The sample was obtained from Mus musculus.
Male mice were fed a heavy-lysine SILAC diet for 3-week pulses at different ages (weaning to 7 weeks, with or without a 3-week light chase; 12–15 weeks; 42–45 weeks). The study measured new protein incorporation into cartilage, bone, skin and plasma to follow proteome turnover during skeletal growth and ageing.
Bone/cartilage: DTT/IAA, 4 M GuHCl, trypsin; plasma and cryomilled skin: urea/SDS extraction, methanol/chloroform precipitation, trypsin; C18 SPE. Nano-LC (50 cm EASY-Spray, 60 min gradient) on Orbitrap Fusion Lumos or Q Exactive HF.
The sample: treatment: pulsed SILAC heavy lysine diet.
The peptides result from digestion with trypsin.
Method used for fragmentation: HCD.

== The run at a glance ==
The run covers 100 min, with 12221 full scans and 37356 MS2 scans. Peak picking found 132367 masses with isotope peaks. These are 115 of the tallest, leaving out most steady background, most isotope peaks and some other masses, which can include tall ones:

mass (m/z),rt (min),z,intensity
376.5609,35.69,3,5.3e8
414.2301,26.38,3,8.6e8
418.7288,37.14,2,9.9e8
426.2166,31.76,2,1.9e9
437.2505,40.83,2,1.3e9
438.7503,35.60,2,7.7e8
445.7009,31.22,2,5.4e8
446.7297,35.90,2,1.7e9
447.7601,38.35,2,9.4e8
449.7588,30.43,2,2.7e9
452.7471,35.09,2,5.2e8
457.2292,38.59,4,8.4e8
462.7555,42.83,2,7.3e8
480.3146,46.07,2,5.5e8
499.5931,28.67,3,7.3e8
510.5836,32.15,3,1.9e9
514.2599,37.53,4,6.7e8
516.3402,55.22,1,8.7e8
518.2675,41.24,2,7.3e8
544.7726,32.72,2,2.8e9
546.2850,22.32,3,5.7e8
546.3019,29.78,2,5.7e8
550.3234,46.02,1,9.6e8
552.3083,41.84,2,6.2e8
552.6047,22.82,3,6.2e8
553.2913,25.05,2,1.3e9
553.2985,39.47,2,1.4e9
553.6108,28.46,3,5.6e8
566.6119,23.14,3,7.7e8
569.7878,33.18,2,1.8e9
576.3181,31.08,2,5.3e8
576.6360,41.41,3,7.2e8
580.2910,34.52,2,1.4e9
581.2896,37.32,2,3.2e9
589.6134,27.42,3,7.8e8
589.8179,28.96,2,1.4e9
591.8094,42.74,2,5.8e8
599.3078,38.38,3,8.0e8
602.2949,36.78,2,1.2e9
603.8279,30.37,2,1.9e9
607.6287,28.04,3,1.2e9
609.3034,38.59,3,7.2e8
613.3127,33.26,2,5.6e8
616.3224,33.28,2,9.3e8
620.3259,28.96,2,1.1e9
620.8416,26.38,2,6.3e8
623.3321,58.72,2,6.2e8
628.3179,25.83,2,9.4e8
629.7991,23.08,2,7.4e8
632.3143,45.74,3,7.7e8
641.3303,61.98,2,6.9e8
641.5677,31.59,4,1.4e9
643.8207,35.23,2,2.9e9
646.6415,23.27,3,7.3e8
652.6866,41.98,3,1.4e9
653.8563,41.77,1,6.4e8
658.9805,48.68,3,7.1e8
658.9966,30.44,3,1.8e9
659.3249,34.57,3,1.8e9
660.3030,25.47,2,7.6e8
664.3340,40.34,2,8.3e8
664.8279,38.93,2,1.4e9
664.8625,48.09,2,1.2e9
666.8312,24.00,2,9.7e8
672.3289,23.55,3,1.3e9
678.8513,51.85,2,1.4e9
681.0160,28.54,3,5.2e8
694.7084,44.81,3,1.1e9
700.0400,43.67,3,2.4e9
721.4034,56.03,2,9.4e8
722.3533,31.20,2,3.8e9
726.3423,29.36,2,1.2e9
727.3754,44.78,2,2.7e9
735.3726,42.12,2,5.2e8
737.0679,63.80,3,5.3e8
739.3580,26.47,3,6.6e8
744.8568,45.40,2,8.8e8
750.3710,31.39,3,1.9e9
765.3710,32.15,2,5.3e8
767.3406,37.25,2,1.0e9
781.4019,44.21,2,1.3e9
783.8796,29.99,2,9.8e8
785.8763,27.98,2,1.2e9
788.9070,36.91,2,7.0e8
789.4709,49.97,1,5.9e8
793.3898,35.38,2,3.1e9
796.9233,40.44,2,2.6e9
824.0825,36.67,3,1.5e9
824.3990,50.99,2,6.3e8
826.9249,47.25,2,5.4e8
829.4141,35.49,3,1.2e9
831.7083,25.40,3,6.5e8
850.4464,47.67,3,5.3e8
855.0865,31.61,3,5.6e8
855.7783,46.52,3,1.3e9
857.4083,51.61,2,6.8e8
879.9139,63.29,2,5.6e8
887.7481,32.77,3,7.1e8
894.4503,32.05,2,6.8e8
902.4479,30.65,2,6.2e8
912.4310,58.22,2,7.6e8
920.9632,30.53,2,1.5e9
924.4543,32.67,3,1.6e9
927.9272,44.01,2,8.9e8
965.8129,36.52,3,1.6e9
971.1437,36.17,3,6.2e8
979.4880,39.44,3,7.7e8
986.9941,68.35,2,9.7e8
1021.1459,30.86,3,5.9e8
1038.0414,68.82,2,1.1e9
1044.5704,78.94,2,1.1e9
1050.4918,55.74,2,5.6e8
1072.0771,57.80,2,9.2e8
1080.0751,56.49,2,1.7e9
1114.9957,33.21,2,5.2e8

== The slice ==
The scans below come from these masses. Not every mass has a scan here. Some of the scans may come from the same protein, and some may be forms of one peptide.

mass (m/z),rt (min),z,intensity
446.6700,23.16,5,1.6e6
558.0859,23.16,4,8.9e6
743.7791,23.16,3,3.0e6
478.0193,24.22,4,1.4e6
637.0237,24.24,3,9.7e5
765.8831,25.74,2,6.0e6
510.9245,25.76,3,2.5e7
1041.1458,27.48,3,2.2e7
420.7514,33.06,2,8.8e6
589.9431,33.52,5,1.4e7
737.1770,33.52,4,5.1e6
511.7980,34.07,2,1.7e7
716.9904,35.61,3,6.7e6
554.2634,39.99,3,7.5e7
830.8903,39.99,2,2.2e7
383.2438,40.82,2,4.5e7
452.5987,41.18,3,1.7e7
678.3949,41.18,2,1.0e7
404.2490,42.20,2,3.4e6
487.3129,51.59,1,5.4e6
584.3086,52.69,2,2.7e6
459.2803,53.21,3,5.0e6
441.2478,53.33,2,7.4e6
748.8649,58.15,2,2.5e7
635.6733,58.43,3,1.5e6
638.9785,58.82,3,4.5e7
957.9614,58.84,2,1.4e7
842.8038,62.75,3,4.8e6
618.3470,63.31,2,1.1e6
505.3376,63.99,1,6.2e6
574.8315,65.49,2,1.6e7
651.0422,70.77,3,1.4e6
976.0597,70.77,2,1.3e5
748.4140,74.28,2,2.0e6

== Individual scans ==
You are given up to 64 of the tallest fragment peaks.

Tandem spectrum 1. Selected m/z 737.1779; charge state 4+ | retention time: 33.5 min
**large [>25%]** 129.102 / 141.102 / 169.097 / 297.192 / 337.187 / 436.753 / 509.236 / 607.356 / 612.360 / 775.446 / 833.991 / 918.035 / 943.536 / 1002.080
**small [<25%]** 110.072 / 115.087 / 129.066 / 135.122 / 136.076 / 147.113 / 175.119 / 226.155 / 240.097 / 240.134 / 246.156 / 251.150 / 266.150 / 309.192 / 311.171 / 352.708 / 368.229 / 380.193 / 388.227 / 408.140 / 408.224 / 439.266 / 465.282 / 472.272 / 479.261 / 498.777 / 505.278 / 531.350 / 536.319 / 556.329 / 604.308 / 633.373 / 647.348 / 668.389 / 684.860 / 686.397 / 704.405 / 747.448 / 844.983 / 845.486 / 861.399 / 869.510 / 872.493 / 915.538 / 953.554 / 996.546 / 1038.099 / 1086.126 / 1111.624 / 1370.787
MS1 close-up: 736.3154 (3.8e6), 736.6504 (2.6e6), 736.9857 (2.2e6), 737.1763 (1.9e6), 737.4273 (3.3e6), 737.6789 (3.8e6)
Rank 1: KPAAAPAPAPAPAPAPAKPKEEKIDLSAIK
Match probability: 99%
Protein: Myosin light chain 1/3, skeletal muscle isoform (Myl1, P05977)
Peak identities: y1-H2O at 129.102, int PA-CO at 141.102, y1 at 147.113, int PA at 169.097, b2 at 226.155, int PAA at 240.134, int PAP at 266.150, b3 at 297.192, int PAAA at 311.171, int APAP at 337.187, b8++ at 352.708, b4 at 368.229, b9++ at 388.227, int PAAAP at 408.224, b10++ at 436.753, b5 at 439.266, int PAPAK at 465.282, b11++ at 472.272, int PAAAPA at 479.261, int PAPAPA at 505.278, y5 at 531.350, b6 at 536.319, y15+++ at 556.329, b7 at 607.356, y17+++ at 612.360, y19+++ at 668.389, b8-H2O at 686.397, b8 at 704.405, a9 at 747.448, b9 at 775.446, y15++ at 833.991, y16++ at 869.510, b10 at 872.493, a11 at 915.538, y17++ at 918.035, b11 at 943.536, y18++ at 953.554, y19++ at 1002.080, y21++ at 1086.126, b13 at 1111.624, y12 at 1370.787

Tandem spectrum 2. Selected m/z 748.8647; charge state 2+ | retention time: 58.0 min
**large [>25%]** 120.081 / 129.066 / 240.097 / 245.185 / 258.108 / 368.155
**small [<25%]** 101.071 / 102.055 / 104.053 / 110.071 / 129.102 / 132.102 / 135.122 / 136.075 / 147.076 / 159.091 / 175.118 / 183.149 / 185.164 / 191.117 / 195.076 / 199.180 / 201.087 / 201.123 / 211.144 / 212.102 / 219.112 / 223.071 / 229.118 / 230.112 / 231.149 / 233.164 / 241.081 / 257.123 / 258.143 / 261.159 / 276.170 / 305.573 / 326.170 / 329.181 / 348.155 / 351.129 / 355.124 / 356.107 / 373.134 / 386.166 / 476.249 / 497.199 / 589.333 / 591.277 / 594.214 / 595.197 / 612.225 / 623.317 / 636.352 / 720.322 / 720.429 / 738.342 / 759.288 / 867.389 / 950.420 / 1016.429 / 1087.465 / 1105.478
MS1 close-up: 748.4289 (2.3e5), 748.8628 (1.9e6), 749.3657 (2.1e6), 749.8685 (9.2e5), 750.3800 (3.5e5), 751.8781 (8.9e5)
Rank 1: EQQEDFKEAFLL
Match probability: 99%
Protein: Myosin light chain 1/3, skeletal muscle isoform (Myl1, P05977)
Peak identities: immonium Q at 101.071, a1 at 102.055, immonium F at 120.081, y1 at 132.102, int AF-CO at 191.117, int EA at 201.087, int AF at 219.112, a2 at 230.112, int FL-CO at 233.164, b2-H2O at 240.097, b2-NH3 at 241.081, y2 at 245.185, int QQ at 257.123, b2 at 258.108, int KE at 258.143, int FL at 261.159, int FK at 276.170, int KEA at 329.181, int EAF at 348.155, int QED-H2O at 355.124, b3-H2O at 368.155, int QED at 373.134, b3 at 386.166, int FKEA at 476.249, b4-H2O at 497.199, b5-H2O at 612.225, y6 at 720.429, b6-H2O at 759.288, b8-H2O at 1016.429, b9-H2O at 1087.465, b9 at 1105.478

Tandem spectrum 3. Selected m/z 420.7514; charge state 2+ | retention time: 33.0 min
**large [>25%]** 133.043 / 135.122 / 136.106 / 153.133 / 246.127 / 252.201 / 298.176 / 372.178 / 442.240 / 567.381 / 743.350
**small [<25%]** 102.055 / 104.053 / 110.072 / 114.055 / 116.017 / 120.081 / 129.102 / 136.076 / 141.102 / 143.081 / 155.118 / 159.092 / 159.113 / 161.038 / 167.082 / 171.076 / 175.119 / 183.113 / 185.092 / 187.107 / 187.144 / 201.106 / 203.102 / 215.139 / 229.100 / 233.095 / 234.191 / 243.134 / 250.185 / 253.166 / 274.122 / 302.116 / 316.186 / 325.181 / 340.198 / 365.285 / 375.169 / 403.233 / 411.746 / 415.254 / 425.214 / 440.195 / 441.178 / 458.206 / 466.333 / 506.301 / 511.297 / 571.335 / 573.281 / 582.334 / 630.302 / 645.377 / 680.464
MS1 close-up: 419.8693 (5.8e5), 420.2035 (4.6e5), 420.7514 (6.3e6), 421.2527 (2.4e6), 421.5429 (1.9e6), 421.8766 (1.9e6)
Rank 1: C[+57.0215]LTTIVK[+6.0201]
Match probability: 99%
Protein: Annexin A1 (Anxa1, P10107)
Peak identities: a1 at 133.043, y1-H2O at 135.122, y1-NH3 at 136.106, y1 at 153.133, y2-H2O at 234.191, a2 at 246.127, y2 at 252.201, b2 at 274.122, int LTT-H2O at 298.176, int LTT at 316.186, y3 at 365.285, b3 at 375.169, parent-H2O++ at 411.746, int TTIV at 415.254, b4-H2O at 458.206, y4 at 466.333, y5 at 567.381, y6 at 680.464

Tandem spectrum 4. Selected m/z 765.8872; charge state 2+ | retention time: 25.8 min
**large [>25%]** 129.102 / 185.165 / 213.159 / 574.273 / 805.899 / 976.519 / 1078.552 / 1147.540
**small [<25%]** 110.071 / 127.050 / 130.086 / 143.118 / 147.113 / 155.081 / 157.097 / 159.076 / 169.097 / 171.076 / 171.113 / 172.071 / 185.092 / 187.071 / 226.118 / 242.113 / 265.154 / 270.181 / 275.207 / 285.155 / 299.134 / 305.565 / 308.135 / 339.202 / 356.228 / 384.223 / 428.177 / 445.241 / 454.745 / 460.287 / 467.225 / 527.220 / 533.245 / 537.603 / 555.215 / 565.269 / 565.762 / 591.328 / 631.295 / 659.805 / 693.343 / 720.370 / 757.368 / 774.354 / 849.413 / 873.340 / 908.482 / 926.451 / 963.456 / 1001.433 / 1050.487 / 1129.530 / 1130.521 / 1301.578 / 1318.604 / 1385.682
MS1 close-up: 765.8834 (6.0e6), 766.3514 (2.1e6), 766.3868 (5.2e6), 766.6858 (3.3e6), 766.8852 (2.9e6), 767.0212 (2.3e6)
Rank 1: VLGNPSNEEMNAKK
Match probability: 90%
Protein: Myosin light chain 1/3, skeletal muscle isoform (Myl1, P05977)
Peak identities: y1-H2O at 129.102, y1-NH3 at 130.086, int LG-CO at 143.118, y1 at 147.113, int PS-CO at 157.097, int LG at 171.113, int GN at 172.071, int PS at 185.092, a2 at 185.165, b2 at 213.159, b3 at 270.181, y2 at 275.207, int LGN at 285.155, int NPS at 299.134, a4 at 356.228, b4 at 384.223, int PSNE at 428.177, y4 at 460.287, y10-H2O++ at 565.269, y10-NH3++ at 565.762, y10++ at 574.273, y5 at 591.328, y11++ at 631.295, y12++ at 659.805, y6 at 720.370, parent-NH3++ at 757.368, y7 at 849.413, y8 at 963.456, y9 at 1050.487, y10-H2O at 1129.530, y10-NH3 at 1130.521, y10 at 1147.540, y12-NH3 at 1301.578, y12 at 1318.604

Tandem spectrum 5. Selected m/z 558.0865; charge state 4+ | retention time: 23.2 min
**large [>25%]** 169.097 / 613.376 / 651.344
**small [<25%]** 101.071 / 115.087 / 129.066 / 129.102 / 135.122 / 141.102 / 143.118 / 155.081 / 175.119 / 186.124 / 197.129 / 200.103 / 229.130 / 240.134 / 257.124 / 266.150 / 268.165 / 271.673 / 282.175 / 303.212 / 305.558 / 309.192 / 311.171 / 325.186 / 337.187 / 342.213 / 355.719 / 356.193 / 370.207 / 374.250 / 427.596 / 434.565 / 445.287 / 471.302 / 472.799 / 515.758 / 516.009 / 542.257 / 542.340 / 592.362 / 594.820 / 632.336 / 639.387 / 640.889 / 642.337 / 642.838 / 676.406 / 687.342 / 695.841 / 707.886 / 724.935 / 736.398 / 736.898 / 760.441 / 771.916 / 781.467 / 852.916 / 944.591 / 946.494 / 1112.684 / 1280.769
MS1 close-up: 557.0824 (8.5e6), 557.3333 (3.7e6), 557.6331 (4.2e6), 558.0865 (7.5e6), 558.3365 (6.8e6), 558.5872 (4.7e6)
Rank 1: K[+6.0201]PAAAPAPAPAPAPAPAK[+6.0201]PK[+6.0201]EEK[+6.0201]
Match probability: 99%
Protein: Myosin light chain 1/3, skeletal muscle isoform (Myl1, P05977)
Peak identities: y1-H2O at 135.122, int PAA at 240.134, int PAP at 266.150, b6++ at 271.673, y2 at 282.175, b3 at 303.212, int PAAA at 311.171, int APAP at 337.187, b8++ at 355.719, b4 at 374.250, y12+++ at 427.596, b5 at 445.287, int PAPAK[+6.0201] at 471.302, y8++ at 472.799, b6 at 542.340, y11++ at 592.362, b7 at 613.376, y12++ at 640.889, y13++ at 676.406, y14++ at 724.935, b9 at 781.467, y8 at 944.591, y10 at 1112.684, y12 at 1280.769

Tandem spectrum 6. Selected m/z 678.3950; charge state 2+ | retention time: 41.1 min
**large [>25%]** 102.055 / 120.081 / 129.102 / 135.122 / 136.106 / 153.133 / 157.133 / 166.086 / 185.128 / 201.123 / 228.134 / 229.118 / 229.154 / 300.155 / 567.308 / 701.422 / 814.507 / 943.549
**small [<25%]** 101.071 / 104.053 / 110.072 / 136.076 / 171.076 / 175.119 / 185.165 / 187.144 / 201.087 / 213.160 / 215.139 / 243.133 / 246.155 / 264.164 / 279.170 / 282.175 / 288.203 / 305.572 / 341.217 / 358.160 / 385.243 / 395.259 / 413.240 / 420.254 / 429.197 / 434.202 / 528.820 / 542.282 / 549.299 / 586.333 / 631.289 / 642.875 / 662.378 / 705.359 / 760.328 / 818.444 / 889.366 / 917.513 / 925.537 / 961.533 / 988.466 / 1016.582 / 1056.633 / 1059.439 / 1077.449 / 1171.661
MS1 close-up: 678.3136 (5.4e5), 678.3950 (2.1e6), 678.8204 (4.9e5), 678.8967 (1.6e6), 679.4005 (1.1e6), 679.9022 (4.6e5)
Rank 1: ALDLELK[+6.0201]GDIEK[+6.0201]
Match probability: 99%
Protein: Annexin A1 (Anxa1, P10107)
Peak identities: immonium E at 102.055, y1-H2O at 135.122, y1-NH3 at 136.106, y1 at 153.133, a2 at 157.133, b2 at 185.128, int LD-CO at 201.123, int LE-CO at 215.139, int LD at 229.118, int LE at 243.133, y2-H2O at 264.164, y2 at 282.175, b3 at 300.155, int DLE at 358.160, a4 at 385.243, y3 at 395.259, b4 at 413.240, int LK[+6.0201]GD at 420.254, y9++ at 528.820, b5 at 542.282, y5-H2O at 549.299, y5 at 567.308, y10++ at 586.333, y11++ at 642.875, y6 at 701.422, y7 at 814.507, y8-H2O at 925.537, y8 at 943.549, b9 at 961.533, y9 at 1056.633, y10 at 1171.661

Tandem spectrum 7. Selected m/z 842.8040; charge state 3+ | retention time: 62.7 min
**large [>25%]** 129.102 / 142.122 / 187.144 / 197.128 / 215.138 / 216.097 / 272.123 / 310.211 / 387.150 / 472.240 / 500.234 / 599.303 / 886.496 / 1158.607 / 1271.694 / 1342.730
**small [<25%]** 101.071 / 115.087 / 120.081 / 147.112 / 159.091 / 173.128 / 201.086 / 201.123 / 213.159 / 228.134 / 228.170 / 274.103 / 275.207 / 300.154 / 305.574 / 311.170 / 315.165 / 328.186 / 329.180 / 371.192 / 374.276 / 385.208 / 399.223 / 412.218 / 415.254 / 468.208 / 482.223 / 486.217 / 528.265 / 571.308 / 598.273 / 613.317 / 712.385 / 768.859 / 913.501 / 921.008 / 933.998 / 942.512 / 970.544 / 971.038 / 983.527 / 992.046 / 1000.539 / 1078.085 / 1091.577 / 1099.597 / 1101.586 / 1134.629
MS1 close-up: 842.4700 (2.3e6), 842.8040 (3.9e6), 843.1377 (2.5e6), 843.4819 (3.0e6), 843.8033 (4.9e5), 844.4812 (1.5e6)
Rank 1: ITLSQ[+0.9840]VGDVLRALGTNPTNAEVKK as its M+1 isotope
Match probability: 85%
Protein: Myosin light chain 1/3, skeletal muscle isoform (Myl1, P05977)
Peak identities: y1-H2O at 129.102, y1 at 147.112, int LS-CO at 173.128, a2 at 187.144, b2-H2O at 197.128, int AE at 201.086, int LS at 201.123, int VL at 213.159, b2 at 215.138, int TN at 216.097, int VK at 228.170, int VGD at 272.123, y2 at 275.207, int AEV at 300.154, b3-H2O at 310.211, int DVL at 328.186, int VGDV at 371.192, y3 at 374.276, int GDVL at 385.208, b4 at 415.254, y8 at 886.496, y17++ at 913.501, y9 at 1000.539, y21++ at 1099.597, y10 at 1101.586, y11 at 1158.607, y12 at 1271.694, y13 at 1342.730

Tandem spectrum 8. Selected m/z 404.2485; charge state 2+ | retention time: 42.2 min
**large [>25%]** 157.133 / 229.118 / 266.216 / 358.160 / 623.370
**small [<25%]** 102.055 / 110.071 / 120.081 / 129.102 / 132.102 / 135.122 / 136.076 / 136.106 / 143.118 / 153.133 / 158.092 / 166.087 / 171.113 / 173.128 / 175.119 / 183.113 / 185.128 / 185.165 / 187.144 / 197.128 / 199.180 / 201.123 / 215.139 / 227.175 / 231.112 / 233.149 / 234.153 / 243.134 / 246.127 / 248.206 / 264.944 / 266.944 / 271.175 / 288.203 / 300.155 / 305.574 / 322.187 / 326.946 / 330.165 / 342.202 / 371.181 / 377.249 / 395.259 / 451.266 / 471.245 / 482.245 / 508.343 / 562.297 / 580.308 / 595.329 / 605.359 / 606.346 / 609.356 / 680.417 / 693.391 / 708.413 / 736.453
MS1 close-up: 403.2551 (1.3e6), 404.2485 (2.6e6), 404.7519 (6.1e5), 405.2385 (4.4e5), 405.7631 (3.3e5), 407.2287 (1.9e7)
Relative to scan 6, this peptide measures about 548.29 Da lighter. Recurring here: that scan's b2, b3 and y1. Moved by the same mass: scan 6's y7 to 266.216 (y2 here), y8 to 395.259 (y3 here), y9 to 508.343 (y4 here), y10 to 623.370 (y5 here).
Rank 1: ALDLELK[+6.0201]
Match probability: 95%
Protein: Annexin A1 (Anxa1, P10107) (or a close relative)
Peak identities: immonium E at 102.055, y1-H2O at 135.122, y1-NH3 at 136.106, y1 at 153.133, a2 at 157.133, b2 at 185.128, int LD-CO at 201.123, int LE-CO at 215.139, int LD at 229.118, int LE at 243.134, y2-H2O at 248.206, y2 at 266.216, b3 at 300.155, int LDL at 342.202, int DLE at 358.160, y3-H2O at 377.249, y3 at 395.259, int LDLE at 471.245, y4 at 508.343, y5-H2O at 605.359, y5-NH3 at 606.346, y5 at 623.370, y6 at 736.453

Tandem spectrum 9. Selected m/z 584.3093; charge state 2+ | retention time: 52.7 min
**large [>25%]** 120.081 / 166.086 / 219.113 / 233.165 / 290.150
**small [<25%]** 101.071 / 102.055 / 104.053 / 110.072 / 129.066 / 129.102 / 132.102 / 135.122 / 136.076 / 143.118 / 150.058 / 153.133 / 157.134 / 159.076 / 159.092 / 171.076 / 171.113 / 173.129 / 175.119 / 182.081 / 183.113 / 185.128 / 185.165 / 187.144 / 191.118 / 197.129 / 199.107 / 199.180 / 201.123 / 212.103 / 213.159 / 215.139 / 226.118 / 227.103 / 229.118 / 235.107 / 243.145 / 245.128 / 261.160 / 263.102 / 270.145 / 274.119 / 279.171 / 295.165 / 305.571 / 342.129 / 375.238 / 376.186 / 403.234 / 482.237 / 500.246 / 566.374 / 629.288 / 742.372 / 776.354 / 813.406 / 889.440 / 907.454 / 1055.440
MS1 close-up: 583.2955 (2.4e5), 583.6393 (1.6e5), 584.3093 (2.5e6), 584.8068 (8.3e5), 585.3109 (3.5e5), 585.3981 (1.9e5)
Rank 1: no peptide assigned

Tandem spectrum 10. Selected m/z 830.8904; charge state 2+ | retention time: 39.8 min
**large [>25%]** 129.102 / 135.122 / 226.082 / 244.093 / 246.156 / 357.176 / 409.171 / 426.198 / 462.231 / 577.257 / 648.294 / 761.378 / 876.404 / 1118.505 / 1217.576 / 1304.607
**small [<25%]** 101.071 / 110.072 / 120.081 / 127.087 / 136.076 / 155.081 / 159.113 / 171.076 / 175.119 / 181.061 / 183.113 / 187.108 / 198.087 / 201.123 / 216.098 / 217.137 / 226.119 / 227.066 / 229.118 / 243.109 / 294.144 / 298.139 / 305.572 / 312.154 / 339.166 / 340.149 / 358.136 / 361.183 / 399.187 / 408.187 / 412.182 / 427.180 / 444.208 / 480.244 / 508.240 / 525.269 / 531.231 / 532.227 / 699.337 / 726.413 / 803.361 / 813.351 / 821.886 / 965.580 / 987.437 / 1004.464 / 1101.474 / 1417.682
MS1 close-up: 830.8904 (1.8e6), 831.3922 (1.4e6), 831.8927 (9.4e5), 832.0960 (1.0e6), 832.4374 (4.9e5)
Rank 1: QDLSVNQDLADTDAR
Match probability: 99%
Protein: Annexin A1 (Anxa1, P10107)
Peak identities: a1 at 101.071, int SV-CO at 159.113, y1 at 175.119, int LS-H2O at 183.113, int SV at 187.108, int LS at 201.123, a2 at 216.098, b2-H2O at 226.082, b2-NH3 at 227.066, int DL at 229.118, int NQ at 243.109, b2 at 244.093, y2 at 246.156, b3-H2O at 339.166, b3-NH3 at 340.149, b3 at 357.176, int NQD at 358.136, y3 at 361.183, b4-H2O at 426.198, b4-NH3 at 427.180, b4 at 444.208, y4 at 462.231, b5-H2O at 525.269, y5 at 577.257, y6 at 648.294, y7 at 761.378, parent-H2O++ at 821.886, y8 at 876.404, y9-NH3 at 987.437, y9 at 1004.464, y10-NH3 at 1101.474, y10 at 1118.505, y11 at 1217.576, y12 at 1304.607, y13 at 1417.682

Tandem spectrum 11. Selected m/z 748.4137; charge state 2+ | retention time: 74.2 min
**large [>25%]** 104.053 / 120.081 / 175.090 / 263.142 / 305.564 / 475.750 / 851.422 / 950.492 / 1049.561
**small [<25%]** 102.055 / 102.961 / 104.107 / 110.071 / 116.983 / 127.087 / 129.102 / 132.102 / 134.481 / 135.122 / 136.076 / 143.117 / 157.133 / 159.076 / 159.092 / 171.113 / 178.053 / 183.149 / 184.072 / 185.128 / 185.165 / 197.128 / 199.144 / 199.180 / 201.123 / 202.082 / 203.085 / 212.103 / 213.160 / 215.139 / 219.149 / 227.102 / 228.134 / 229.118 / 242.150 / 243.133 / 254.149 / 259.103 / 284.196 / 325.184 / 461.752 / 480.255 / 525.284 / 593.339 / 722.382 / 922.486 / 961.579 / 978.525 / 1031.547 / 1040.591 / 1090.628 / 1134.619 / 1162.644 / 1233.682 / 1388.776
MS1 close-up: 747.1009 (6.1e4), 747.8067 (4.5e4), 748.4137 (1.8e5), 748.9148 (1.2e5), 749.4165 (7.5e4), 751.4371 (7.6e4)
Rank 1: ALTGHLEEVVLAML
Match probability: 99%
Protein: Annexin A1 (Anxa1, P10107)
Peak identities: immonium E at 102.055, immonium M at 104.053, immonium H at 110.071, y1 at 132.102, a2 at 157.133, int TG at 159.076, int AM-CO at 175.090, b2 at 185.128, int VL-CO at 185.165, int LT-H2O at 197.128, int VV at 199.144, int EV-CO at 201.123, int AM at 203.085, int VL at 213.160, int LT at 215.139, int EV at 229.118, int LE at 243.133, y2 at 263.142, int VLA at 284.196, b4-H2O at 325.184, b9++ at 475.750, b5 at 480.255, b10++ at 525.284, b6 at 593.339, b7 at 722.382, b8 at 851.422, b9 at 950.492, b10-H2O at 1031.547, b10 at 1049.561, b11 at 1162.644, b12 at 1233.682

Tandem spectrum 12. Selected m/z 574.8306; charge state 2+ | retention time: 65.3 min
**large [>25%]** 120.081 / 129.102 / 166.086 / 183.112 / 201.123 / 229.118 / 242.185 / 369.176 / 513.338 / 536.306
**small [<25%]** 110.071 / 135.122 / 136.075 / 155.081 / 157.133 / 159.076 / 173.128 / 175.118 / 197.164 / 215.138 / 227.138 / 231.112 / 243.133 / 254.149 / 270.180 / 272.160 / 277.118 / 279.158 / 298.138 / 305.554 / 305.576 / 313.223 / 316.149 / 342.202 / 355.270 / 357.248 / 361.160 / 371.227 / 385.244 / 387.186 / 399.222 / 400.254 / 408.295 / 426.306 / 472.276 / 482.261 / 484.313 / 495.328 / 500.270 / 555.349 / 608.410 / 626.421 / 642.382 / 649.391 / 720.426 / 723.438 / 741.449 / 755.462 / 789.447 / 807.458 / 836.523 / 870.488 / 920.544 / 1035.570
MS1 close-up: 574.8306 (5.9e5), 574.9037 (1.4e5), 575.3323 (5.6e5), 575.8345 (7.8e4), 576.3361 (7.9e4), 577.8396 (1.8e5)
Rank 1: IDLSAIKIEF
Match probability: 99%
Protein: Myosin light chain 1/3, skeletal muscle isoform (Myl1, P05977)
Peak identities: immonium F at 120.081, int SA at 159.076, y1 at 166.086, a2 at 201.123, int IE-CO at 215.138, b2 at 229.118, int IK at 242.185, int IE at 243.133, int LSA-H2O at 254.149, int LSA at 272.160, y2-H2O at 277.118, int DLS-H2O at 298.138, int AIK at 313.223, int DLS at 316.149, b3 at 342.202, int IKI at 355.270, b7++ at 371.227, int LSAI at 385.244, int DLSA at 387.186, int SAIK at 400.254, int AIKI at 426.306, a5 at 472.276, b5-H2O at 482.261, int IKIE at 484.313, b5 at 500.270, y4 at 536.306, y5 at 649.391, y6 at 720.426, b7-H2O at 723.438, b7 at 741.449, y7-H2O at 789.447, y7 at 807.458, b8-H2O at 836.523, y8 at 920.544, y9 at 1035.570

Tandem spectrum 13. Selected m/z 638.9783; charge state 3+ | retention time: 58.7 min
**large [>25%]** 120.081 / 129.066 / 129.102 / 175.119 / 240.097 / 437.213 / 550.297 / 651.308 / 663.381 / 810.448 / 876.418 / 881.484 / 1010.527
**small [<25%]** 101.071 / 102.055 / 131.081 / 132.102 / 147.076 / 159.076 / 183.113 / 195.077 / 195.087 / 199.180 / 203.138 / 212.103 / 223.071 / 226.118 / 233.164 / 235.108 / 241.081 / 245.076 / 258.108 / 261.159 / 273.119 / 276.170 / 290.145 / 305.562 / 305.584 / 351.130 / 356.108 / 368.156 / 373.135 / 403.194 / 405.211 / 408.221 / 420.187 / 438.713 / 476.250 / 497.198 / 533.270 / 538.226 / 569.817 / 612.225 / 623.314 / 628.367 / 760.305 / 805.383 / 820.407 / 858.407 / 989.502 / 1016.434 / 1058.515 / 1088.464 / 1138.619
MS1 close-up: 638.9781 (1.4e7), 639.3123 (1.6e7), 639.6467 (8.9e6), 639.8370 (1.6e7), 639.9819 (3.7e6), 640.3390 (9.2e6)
Compared with scan 2, the neutral mass is about 418.20 Da heavier. Recurring here: that scan's b2. Shifted by that mass: that scan's y1 to 550.297 (y4 here), y2 to 663.381 (y5 here), y6 to 1138.619 (y9 here).
Rank 1: EQQEDFKEAFLLFDR
Match probability: 99%
Protein: Myosin light chain 1/3, skeletal muscle isoform (Myl1, P05977)
Peak identities: immonium Q at 101.071, a1 at 102.055, immonium F at 120.081, y1 at 175.119, int FL-CO at 233.164, b2-H2O at 240.097, b2-NH3 at 241.081, int ED at 245.076, b2 at 258.108, int FL at 261.159, y2-NH3 at 273.119, int FK at 276.170, y2 at 290.145, b3-H2O at 368.156, int QED at 373.135, int FKE at 405.211, y3-NH3 at 420.187, y3 at 437.213, int FKEA at 476.250, b4-H2O at 497.198, y4-NH3 at 533.270, y4 at 550.297, y9++ at 569.817, b5-H2O at 612.225, y5 at 663.381, y6 at 810.448, y13-H2O++ at 820.407, y7 at 881.484, y8 at 1010.527, b8-H2O at 1016.434, y9 at 1138.619

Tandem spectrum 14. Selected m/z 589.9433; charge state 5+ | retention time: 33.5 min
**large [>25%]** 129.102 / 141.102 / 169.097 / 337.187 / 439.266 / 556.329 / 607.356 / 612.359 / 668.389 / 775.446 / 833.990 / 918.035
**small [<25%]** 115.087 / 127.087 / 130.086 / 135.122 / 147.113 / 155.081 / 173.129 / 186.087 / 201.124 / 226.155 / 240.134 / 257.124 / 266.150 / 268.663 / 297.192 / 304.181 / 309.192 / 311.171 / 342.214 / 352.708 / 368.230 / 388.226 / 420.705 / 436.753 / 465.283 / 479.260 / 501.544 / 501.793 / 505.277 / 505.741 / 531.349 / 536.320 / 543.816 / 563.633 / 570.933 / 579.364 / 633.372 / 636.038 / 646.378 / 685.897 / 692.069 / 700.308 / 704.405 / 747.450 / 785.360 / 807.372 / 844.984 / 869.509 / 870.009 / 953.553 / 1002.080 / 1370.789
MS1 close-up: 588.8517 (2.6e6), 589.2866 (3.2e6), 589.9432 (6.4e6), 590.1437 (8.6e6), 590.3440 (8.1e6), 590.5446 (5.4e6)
Same neutral mass as scan 1, in a different charge state and at about the same time. Recurring here: scan 1's y15++, y15+++, y16++, y17++, y17+++, y18++, y19++ and y19+++.
Rank 1: KPAAAPAPAPAPAPAPAKPKEEKIDLSAIK
Match probability: 98%
Protein: Myosin light chain 1/3, skeletal muscle isoform (Myl1, P05977)
Peak identities: y1-H2O at 129.102, y1-NH3 at 130.086, int PA-CO at 141.102, y1 at 147.113, int PA at 169.097, y4-NH3++ at 201.124, b2 at 226.155, int PAA at 240.134, int PAP at 266.150, b6++ at 268.663, b3 at 297.192, b7++ at 304.181, int PAAA at 311.171, int APAP at 337.187, b8++ at 352.708, b4 at 368.230, b9++ at 388.226, b10++ at 436.753, b5 at 439.266, int PAPAK at 465.283, int PAAAPA at 479.260, int PAPAPA at 505.277, y5 at 531.349, b6 at 536.320, y15+++ at 556.329, a7 at 579.364, b7 at 607.356, y17+++ at 612.359, y18+++ at 636.038, y6 at 646.378, y19+++ at 668.389, y12++ at 685.897, y20+++ at 692.069, b8 at 704.405, a9 at 747.450, b9 at 775.446, y15++ at 833.990, y16++ at 869.509, y16++ isotope at 870.009, y17++ at 918.035, y18++ at 953.553, y19++ at 1002.080, y12 at 1370.789

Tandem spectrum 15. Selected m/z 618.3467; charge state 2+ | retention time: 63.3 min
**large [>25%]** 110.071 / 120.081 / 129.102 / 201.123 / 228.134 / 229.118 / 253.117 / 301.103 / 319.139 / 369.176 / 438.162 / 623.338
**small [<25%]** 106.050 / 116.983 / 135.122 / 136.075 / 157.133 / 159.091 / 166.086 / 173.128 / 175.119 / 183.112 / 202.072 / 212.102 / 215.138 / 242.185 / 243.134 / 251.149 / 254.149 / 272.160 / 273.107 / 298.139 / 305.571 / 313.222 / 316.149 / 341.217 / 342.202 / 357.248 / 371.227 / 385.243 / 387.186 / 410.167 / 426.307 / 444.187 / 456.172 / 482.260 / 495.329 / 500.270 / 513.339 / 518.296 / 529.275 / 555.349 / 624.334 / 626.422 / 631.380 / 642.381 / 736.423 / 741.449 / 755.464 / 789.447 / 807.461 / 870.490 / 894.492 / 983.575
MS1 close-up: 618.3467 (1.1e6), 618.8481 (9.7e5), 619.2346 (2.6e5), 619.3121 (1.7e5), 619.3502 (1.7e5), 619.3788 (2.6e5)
Relative to scan 12, the neutral mass is about 87.03 Da heavier. The peaks in common include scan 12's b2, b3, b5, b7 and b7++. Moved by the same mass: that scan's y1 to 253.117 (y2 here), y4 to 623.338 (y5 here), y5 to 736.423 (y6 here), y6 to 807.461 (y7 here), y7 to 894.492 (y8 here).
Rank 1: IDLSAIKIEFS
Match probability: 99%
Protein: Myosin light chain 1/3, skeletal muscle isoform (Myl1, P05977)
Peak identities: y1 at 106.050, immonium F at 120.081, a2 at 201.123, b2 at 229.118, y2 at 253.117, int LSA-H2O at 254.149, int LSA at 272.160, int DLS-H2O at 298.139, int AIK at 313.222, int DLS at 316.149, b3 at 342.202, b7++ at 371.227, int LSAI at 385.243, int DLSA at 387.186, int AIKI at 426.307, b5-H2O at 482.260, b5 at 500.270, int KIEF at 518.296, y5 at 623.338, y6 at 736.423, b7 at 741.449, y7-H2O at 789.447, y7 at 807.461, y8 at 894.492, b9 at 983.575

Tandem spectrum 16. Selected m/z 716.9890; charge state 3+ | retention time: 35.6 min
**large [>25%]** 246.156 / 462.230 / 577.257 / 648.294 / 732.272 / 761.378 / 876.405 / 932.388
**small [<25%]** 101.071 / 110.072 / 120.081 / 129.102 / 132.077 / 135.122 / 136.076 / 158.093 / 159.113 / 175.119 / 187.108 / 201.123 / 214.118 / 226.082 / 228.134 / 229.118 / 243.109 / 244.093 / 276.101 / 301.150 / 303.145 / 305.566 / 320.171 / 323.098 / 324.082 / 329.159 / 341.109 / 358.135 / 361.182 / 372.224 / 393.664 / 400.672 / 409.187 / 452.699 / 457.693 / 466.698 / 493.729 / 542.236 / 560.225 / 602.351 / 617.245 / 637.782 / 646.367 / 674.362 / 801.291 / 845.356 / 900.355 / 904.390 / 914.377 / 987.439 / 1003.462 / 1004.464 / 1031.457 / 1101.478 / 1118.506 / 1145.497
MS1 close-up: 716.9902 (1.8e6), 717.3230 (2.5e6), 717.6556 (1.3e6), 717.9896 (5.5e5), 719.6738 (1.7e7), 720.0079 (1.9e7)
Compared with scan 10, this peptide measures about 488.18 Da heavier. The peaks in common include that scan's y3, y4, y5, y6, y7, y8, y9 and y10. Shifted by that mass: that scan's b2 to 732.272 (b6 here), b3 to 845.356 (b7 here), b4 to 932.388 (b8 here).
Rank 1: GDRC[+57.0215]QDLSVNQDLADTDAR
Match probability: 99%
Protein: Annexin A1 (Anxa1, P10107)
Peak identities: immonium Q at 101.071, y1-NH3 at 158.093, int SV-CO at 159.113, y1 at 175.119, int SV at 187.108, int LS at 201.123, int VN at 214.118, int DL at 229.118, int NQ at 243.109, int QD at 244.093, y2 at 246.156, int SVN at 301.150, b3 at 329.159, int NQD at 358.135, y3 at 361.182, b8-H2O++ at 457.693, y4 at 462.230, b8++ at 466.698, y9-H2O++ at 493.729, y5-NH3 at 560.225, y5 at 577.257, b5 at 617.245, y6 at 648.294, b6 at 732.272, y7 at 761.378, b7 at 845.356, y8 at 876.405, a8 at 904.390, b8-H2O at 914.377, b8 at 932.388, y9-NH3 at 987.439, a9 at 1003.462, y9 at 1004.464, b9 at 1031.457, y10-NH3 at 1101.478, y10 at 1118.506, b10 at 1145.497

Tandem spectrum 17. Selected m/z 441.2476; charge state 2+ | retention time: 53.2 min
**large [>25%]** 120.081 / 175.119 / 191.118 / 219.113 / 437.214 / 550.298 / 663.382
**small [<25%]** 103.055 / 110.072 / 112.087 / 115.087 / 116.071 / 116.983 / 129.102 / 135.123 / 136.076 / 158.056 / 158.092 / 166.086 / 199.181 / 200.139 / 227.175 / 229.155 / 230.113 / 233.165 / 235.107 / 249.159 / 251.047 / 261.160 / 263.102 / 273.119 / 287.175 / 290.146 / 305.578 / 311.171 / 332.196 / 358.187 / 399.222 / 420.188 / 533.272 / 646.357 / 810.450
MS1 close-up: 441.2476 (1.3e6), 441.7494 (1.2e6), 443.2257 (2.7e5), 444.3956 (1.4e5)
Against scan 13, the neutral mass is about 1033.43 Da lighter. Recurring here: that scan's y1, y2, y3, y4, y5 and y6.
Rank 1: AFLLFDR
Match probability: 99%
Protein: Myosin light chain 1/3, skeletal muscle isoform (Myl1, P05977) (or a close relative)
Peak identities: immonium R-NH3 at 112.087, immonium F at 120.081, y1-NH3 at 158.092, y1 at 175.119, a2 at 191.118, int LL-CO at 199.181, b2 at 219.113, int LL at 227.175, int FL-CO at 233.165, int FD-CO at 235.107, int FL at 261.160, int FD at 263.102, y2-NH3 at 273.119, y2 at 290.146, b3 at 332.196, y3-NH3 at 420.188, y3 at 437.214, y4-NH3 at 533.272, y4 at 550.298, y5-NH3 at 646.357, y5 at 663.382, y6 at 810.450

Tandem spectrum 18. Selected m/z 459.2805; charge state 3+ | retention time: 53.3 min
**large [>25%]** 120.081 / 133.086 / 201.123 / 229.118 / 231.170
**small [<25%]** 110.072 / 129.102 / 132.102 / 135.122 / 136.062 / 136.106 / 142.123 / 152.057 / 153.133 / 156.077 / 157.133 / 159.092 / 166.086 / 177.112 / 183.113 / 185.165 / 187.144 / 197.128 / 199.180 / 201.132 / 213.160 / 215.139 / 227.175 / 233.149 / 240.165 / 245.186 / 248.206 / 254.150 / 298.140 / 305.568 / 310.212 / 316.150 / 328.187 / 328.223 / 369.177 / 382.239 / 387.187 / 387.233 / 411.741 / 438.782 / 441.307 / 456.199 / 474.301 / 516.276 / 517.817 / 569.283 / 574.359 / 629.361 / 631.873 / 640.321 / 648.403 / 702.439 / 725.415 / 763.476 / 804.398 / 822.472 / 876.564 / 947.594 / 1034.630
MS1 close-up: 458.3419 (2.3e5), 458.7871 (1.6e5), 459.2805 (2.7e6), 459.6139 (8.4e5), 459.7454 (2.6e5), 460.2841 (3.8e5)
Compared with scan 15, this peptide measures about 140.14 Da heavier. The peaks in common include scan 15's b2. Shifted by that mass: that scan's y5 to 763.476 (y6 here), y6 to 876.564 (y7 here), y7 to 947.594 (y8 here), y8 to 1034.630 (y9 here).
Rank 1: IDLSAIK[+6.0201]IEFSK[+6.0201]
Match probability: 99%
Protein: Myosin light chain 1/3, skeletal muscle isoform (Myl1, P05977)
Peak identities: immonium F at 120.081, y1-H2O at 135.122, y1-NH3 at 136.106, y1 at 153.133, a2 at 201.123, b2 at 229.118, y2 at 240.165, int IK[+6.0201] at 248.206, int DLS-H2O at 298.140, int DLS at 316.150, y6++ at 382.239, int DLSA at 387.187, y3 at 387.233, y7++ at 438.782, y8++ at 474.301, y4 at 516.276, y9++ at 517.817, y10++ at 574.359, y5 at 629.361, y11++ at 631.873, y6 at 763.476, y7 at 876.564, y8 at 947.594, y9 at 1034.630

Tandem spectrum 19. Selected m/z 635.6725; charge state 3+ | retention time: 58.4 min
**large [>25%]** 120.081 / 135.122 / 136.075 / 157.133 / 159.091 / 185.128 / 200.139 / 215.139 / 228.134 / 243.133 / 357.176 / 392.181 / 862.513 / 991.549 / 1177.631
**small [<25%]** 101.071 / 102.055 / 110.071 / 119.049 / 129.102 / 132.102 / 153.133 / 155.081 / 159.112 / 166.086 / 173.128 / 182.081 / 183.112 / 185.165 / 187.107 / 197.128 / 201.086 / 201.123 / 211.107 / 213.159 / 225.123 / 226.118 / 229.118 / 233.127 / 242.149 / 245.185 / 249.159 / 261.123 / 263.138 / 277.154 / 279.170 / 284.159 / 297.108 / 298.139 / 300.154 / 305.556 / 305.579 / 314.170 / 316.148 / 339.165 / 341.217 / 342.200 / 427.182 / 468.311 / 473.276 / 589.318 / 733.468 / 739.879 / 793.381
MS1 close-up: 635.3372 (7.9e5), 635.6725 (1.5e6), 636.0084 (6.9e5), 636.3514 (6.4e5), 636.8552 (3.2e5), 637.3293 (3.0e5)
Rank 1: LAEISDVWEEMK[+6.0201]TTLK[+6.0201]
Match probability: 99%
Protein: Spectrin beta chain, non-erythrocytic 1 (Sptbn1, Q62261)
Peak identities: immonium E at 102.055, y1-H2O at 135.122, y1 at 153.133, a2 at 157.133, immonium W at 159.091, b2 at 185.128, int ISD-H2O at 298.139, b3 at 314.170, int ISD at 316.148, y4 at 468.311, y9++ at 589.318, y6 at 733.468, y12++ at 739.879, y7 at 862.513, y8 at 991.549, y9 at 1177.631

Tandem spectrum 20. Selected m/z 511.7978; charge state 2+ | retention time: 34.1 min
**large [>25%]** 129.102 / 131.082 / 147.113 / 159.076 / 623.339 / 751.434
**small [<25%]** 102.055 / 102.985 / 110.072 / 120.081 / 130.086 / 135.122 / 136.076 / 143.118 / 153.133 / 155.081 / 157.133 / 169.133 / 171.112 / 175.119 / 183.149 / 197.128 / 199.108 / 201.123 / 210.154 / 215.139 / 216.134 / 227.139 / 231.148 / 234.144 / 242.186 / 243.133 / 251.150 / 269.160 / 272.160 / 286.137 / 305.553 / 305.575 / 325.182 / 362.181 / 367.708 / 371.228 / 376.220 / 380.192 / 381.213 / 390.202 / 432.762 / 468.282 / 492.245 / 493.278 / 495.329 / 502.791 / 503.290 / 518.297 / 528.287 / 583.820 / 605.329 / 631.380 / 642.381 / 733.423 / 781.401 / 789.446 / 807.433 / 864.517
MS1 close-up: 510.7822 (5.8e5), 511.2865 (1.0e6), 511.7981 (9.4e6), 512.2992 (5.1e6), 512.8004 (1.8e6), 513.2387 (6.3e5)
Rank 1: SAIKIEFSK
Match probability: 99%
Protein: Myosin light chain 1/3, skeletal muscle isoform (Myl1, P05977)
Peak identities: immonium E at 102.055, immonium F at 120.081, y1-H2O at 129.102, y1-NH3 at 130.086, a2 at 131.082, y1 at 147.113, b2 at 159.076, int IE-CO at 215.139, y2-H2O at 216.134, y2 at 234.144, int IK at 242.186, int IE at 243.133, b3 at 272.160, y6-NH3++ at 367.708, int KIE at 371.228, y6++ at 376.220, y3 at 381.213, int IEF at 390.202, y7++ at 432.762, y8++ at 468.282, y4-H2O at 492.245, b5-H2O at 495.329, parent-H2O++ at 502.791, parent-H2O++ isotope at 503.290, int KIEF at 518.297, y5-H2O at 605.329, y5 at 623.339, b6 at 642.381, y6-H2O at 733.423, y6 at 751.434, b7 at 789.446, y7 at 864.517

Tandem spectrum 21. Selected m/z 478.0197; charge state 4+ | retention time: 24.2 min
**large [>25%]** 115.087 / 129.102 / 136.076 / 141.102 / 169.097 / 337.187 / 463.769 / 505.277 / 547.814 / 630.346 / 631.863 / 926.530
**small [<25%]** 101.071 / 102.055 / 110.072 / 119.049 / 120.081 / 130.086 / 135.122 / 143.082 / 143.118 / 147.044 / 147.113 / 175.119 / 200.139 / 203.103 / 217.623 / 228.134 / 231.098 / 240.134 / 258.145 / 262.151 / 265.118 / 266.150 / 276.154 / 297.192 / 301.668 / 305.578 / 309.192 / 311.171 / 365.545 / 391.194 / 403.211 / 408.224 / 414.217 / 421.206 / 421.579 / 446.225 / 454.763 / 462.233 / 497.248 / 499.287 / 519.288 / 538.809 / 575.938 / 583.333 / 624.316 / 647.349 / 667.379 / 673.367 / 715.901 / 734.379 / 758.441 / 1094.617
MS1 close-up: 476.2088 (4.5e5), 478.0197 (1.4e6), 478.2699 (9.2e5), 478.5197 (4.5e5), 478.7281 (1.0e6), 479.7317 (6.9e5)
Rank 1: AAPAPAPAPAPAPAKPKEEK
Match probability: 99%
Protein: Myosin light chain 1/3, skeletal muscle isoform (Myl1, P05977)
Peak identities: immonium E at 102.055, a2 at 115.087, y1-H2O at 129.102, y1-NH3 at 130.086, b2 at 143.082, y1 at 147.113, y3++ at 203.103, b3 at 240.134, y2-H2O at 258.145, int PAP at 266.150, y2 at 276.154, int PAK at 297.192, b4 at 311.171, int APAP at 337.187, y10+++ at 365.545, b5 at 408.224, y12+++ at 421.579, y8-H2O++ at 454.763, y8++ at 463.769, y9++ at 499.287, int PAPAPA at 505.277, y10-H2O++ at 538.809, y10++ at 547.814, y11++ at 583.333, y5 at 630.346, y12++ at 631.863, b8 at 647.349, y13++ at 667.379, y14++ at 715.901, y6 at 758.441, y8 at 926.530, y10 at 1094.617

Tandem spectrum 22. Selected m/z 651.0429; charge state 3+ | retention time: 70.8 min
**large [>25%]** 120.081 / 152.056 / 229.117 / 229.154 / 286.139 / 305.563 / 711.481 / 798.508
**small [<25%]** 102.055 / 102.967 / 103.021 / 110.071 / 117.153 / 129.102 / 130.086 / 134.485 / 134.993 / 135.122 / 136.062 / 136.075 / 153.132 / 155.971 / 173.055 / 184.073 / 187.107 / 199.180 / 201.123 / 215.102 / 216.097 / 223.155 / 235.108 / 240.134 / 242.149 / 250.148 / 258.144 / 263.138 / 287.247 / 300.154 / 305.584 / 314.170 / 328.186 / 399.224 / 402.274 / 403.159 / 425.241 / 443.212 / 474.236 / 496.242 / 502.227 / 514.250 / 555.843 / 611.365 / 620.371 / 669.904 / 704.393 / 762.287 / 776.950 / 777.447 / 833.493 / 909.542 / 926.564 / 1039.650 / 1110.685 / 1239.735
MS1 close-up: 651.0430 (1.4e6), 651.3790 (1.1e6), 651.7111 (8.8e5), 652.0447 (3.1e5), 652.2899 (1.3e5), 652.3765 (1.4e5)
Rank 1: DGLLDVVEALQSPLVDK[+6.0201]K[+6.0201]
Match probability: 99%
Protein: Acyl-coenzyme A thioesterase 2, mitochondrial (Acot2, Q9QYR9)
Peak identities: immonium E at 102.055, y1-H2O at 135.122, y1 at 153.132, b2 at 173.055, a3 at 258.144, b3 at 286.139, y2 at 287.247, int VEA at 300.154, int DVV at 314.170, int LDV at 328.186, b4 at 399.224, y3 at 402.274, int PLVD at 425.241, int DVVE at 443.212, b5-H2O at 496.242, b5 at 514.250, y10++ at 555.843, y11-H2O++ at 611.365, y11++ at 620.371, y12++ at 669.904, y6 at 711.481, y14++ at 776.950, y14++ isotope at 777.447, y7 at 798.508, y15++ at 833.493, y8-NH3 at 909.542, y8 at 926.564, y9 at 1039.650, y10 at 1110.685, y11 at 1239.735

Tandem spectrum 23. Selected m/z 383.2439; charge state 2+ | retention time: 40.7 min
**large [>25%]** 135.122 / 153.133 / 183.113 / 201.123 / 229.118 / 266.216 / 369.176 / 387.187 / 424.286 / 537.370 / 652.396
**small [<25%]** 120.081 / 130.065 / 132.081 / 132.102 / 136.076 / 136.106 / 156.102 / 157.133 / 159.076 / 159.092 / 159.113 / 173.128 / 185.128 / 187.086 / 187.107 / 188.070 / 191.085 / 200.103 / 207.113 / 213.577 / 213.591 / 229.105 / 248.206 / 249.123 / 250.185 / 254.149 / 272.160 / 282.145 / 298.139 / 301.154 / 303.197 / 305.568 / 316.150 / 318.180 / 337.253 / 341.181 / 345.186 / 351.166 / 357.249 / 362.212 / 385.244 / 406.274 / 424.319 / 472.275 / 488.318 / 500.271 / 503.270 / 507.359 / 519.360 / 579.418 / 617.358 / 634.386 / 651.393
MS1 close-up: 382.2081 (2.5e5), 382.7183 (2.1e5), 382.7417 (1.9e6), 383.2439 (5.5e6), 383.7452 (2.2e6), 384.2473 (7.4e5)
Compared with scan 18, this peptide measures about 610.35 Da lighter. The peaks in common include scan 18's b2 and y1. Moved by the same mass: scan 18's y7 to 266.216 (y2 here), y8 to 337.253 (y3 here), y9 to 424.286 (y4 here).
Rank 1: IDLSAIK[+6.0201]
Match probability: 99%
Protein: Myosin light chain 1/3, skeletal muscle isoform (Myl1, P05977) (or a close relative)
Peak identities: y1-H2O at 135.122, y1-NH3 at 136.106, y1 at 153.133, int AI-CO at 157.133, int SA at 159.076, int AI at 185.128, a2 at 201.123, b2 at 229.118, y2-H2O at 248.206, int LSA-H2O at 254.149, y2 at 266.216, int LSA at 272.160, int DLS-H2O at 298.139, int DLS at 316.150, y3 at 337.253, int LSAI at 385.244, int DLSA at 387.187, y4-H2O at 406.274, y4 at 424.286, a5 at 472.275, b5 at 500.271, y5-H2O at 519.360, y5 at 537.370, y6-H2O at 634.386, y6 at 652.396

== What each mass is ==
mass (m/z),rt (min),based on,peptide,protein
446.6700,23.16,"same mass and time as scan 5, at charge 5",K[+6.0201]PAAAPAPAPAPAPAPAK[+6.0201]PK[+6.0201]EEK[+6.0201],Myl1
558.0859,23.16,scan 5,K[+6.0201]PAAAPAPAPAPAPAPAK[+6.0201]PK[+6.0201]EEK[+6.0201],Myl1
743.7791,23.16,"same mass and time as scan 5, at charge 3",K[+6.0201]PAAAPAPAPAPAPAPAK[+6.0201]PK[+6.0201]EEK[+6.0201],Myl1
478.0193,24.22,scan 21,AAPAPAPAPAPAPAKPKEEK,Myl1
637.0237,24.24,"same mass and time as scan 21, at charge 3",AAPAPAPAPAPAPAKPKEEK,Myl1
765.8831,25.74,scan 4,VLGNPSNEEMNAKK,Myl1
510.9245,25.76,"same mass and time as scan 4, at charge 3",VLGNPSNEEMNAKK,Myl1
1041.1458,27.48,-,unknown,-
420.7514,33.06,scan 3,C[+57.0215]LTTIVK[+6.0201],Anxa1
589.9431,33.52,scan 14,KPAAAPAPAPAPAPAPAKPKEEKIDLSAIK,Myl1
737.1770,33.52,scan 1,KPAAAPAPAPAPAPAPAKPKEEKIDLSAIK,Myl1
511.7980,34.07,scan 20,SAIKIEFSK,Myl1
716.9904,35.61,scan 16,GDRC[+57.0215]QDLSVNQDLADTDAR,Anxa1
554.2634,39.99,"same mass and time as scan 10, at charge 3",QDLSVNQDLADTDAR,Anxa1
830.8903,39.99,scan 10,QDLSVNQDLADTDAR,Anxa1
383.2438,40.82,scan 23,IDLSAIK[+6.0201],Myl1 (or a close relative)
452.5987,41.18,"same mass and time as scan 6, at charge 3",ALDLELK[+6.0201]GDIEK[+6.0201],Anxa1
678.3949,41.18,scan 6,ALDLELK[+6.0201]GDIEK[+6.0201],Anxa1
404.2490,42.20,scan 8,ALDLELK[+6.0201],Anxa1 (or a close relative)
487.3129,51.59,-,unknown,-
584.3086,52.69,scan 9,unknown,-
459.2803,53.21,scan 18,IDLSAIK[+6.0201]IEFSK[+6.0201],Myl1
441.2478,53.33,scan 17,AFLLFDR,Myl1 (or a close relative)
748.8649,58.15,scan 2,EQQEDFKEAFLL,Myl1
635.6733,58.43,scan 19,LAEISDVWEEMK[+6.0201]TTLK[+6.0201],Sptbn1
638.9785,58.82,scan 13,EQQEDFKEAFLLFDR,Myl1
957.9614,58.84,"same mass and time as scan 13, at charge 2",EQQEDFKEAFLLFDR,Myl1
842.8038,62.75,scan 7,ITLSQ[+0.9840]VGDVLRALGTNPTNAEVKK as its M+1 isotope,Myl1
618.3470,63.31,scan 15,IDLSAIKIEFS,Myl1
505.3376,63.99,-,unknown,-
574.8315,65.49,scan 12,IDLSAIKIEF,Myl1
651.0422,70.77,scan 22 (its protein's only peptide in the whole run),DGLLDVVEALQSPLVDK[+6.0201]K[+6.0201],Acot2 (rests on one peptide)
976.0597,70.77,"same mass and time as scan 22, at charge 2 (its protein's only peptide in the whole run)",DGLLDVVEALQSPLVDK[+6.0201]K[+6.0201],Acot2 (rests on one peptide)
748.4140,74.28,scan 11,ALTGHLEEVVLAML,Anxa1

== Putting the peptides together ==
- Scans 1, 2, 4, 5, 7, 12, 13, 14, 15, 17, 18, 20, 21 and 23: 13 peptides of Myosin light chain 1/3, skeletal muscle isoform (Myl1, P05977). These scans cover residues 9-58 and 64-101 of its 188 residues. 2 of the peptides could also come from a close relative.
- Scans 3, 6, 8, 10, 11 and 16: 6 peptides of Annexin A1 (Anxa1, P10107). These scans cover residues 99-112, 186-204 and 251-269 of its 346 residues. 1 of the peptides could also come from a close relative.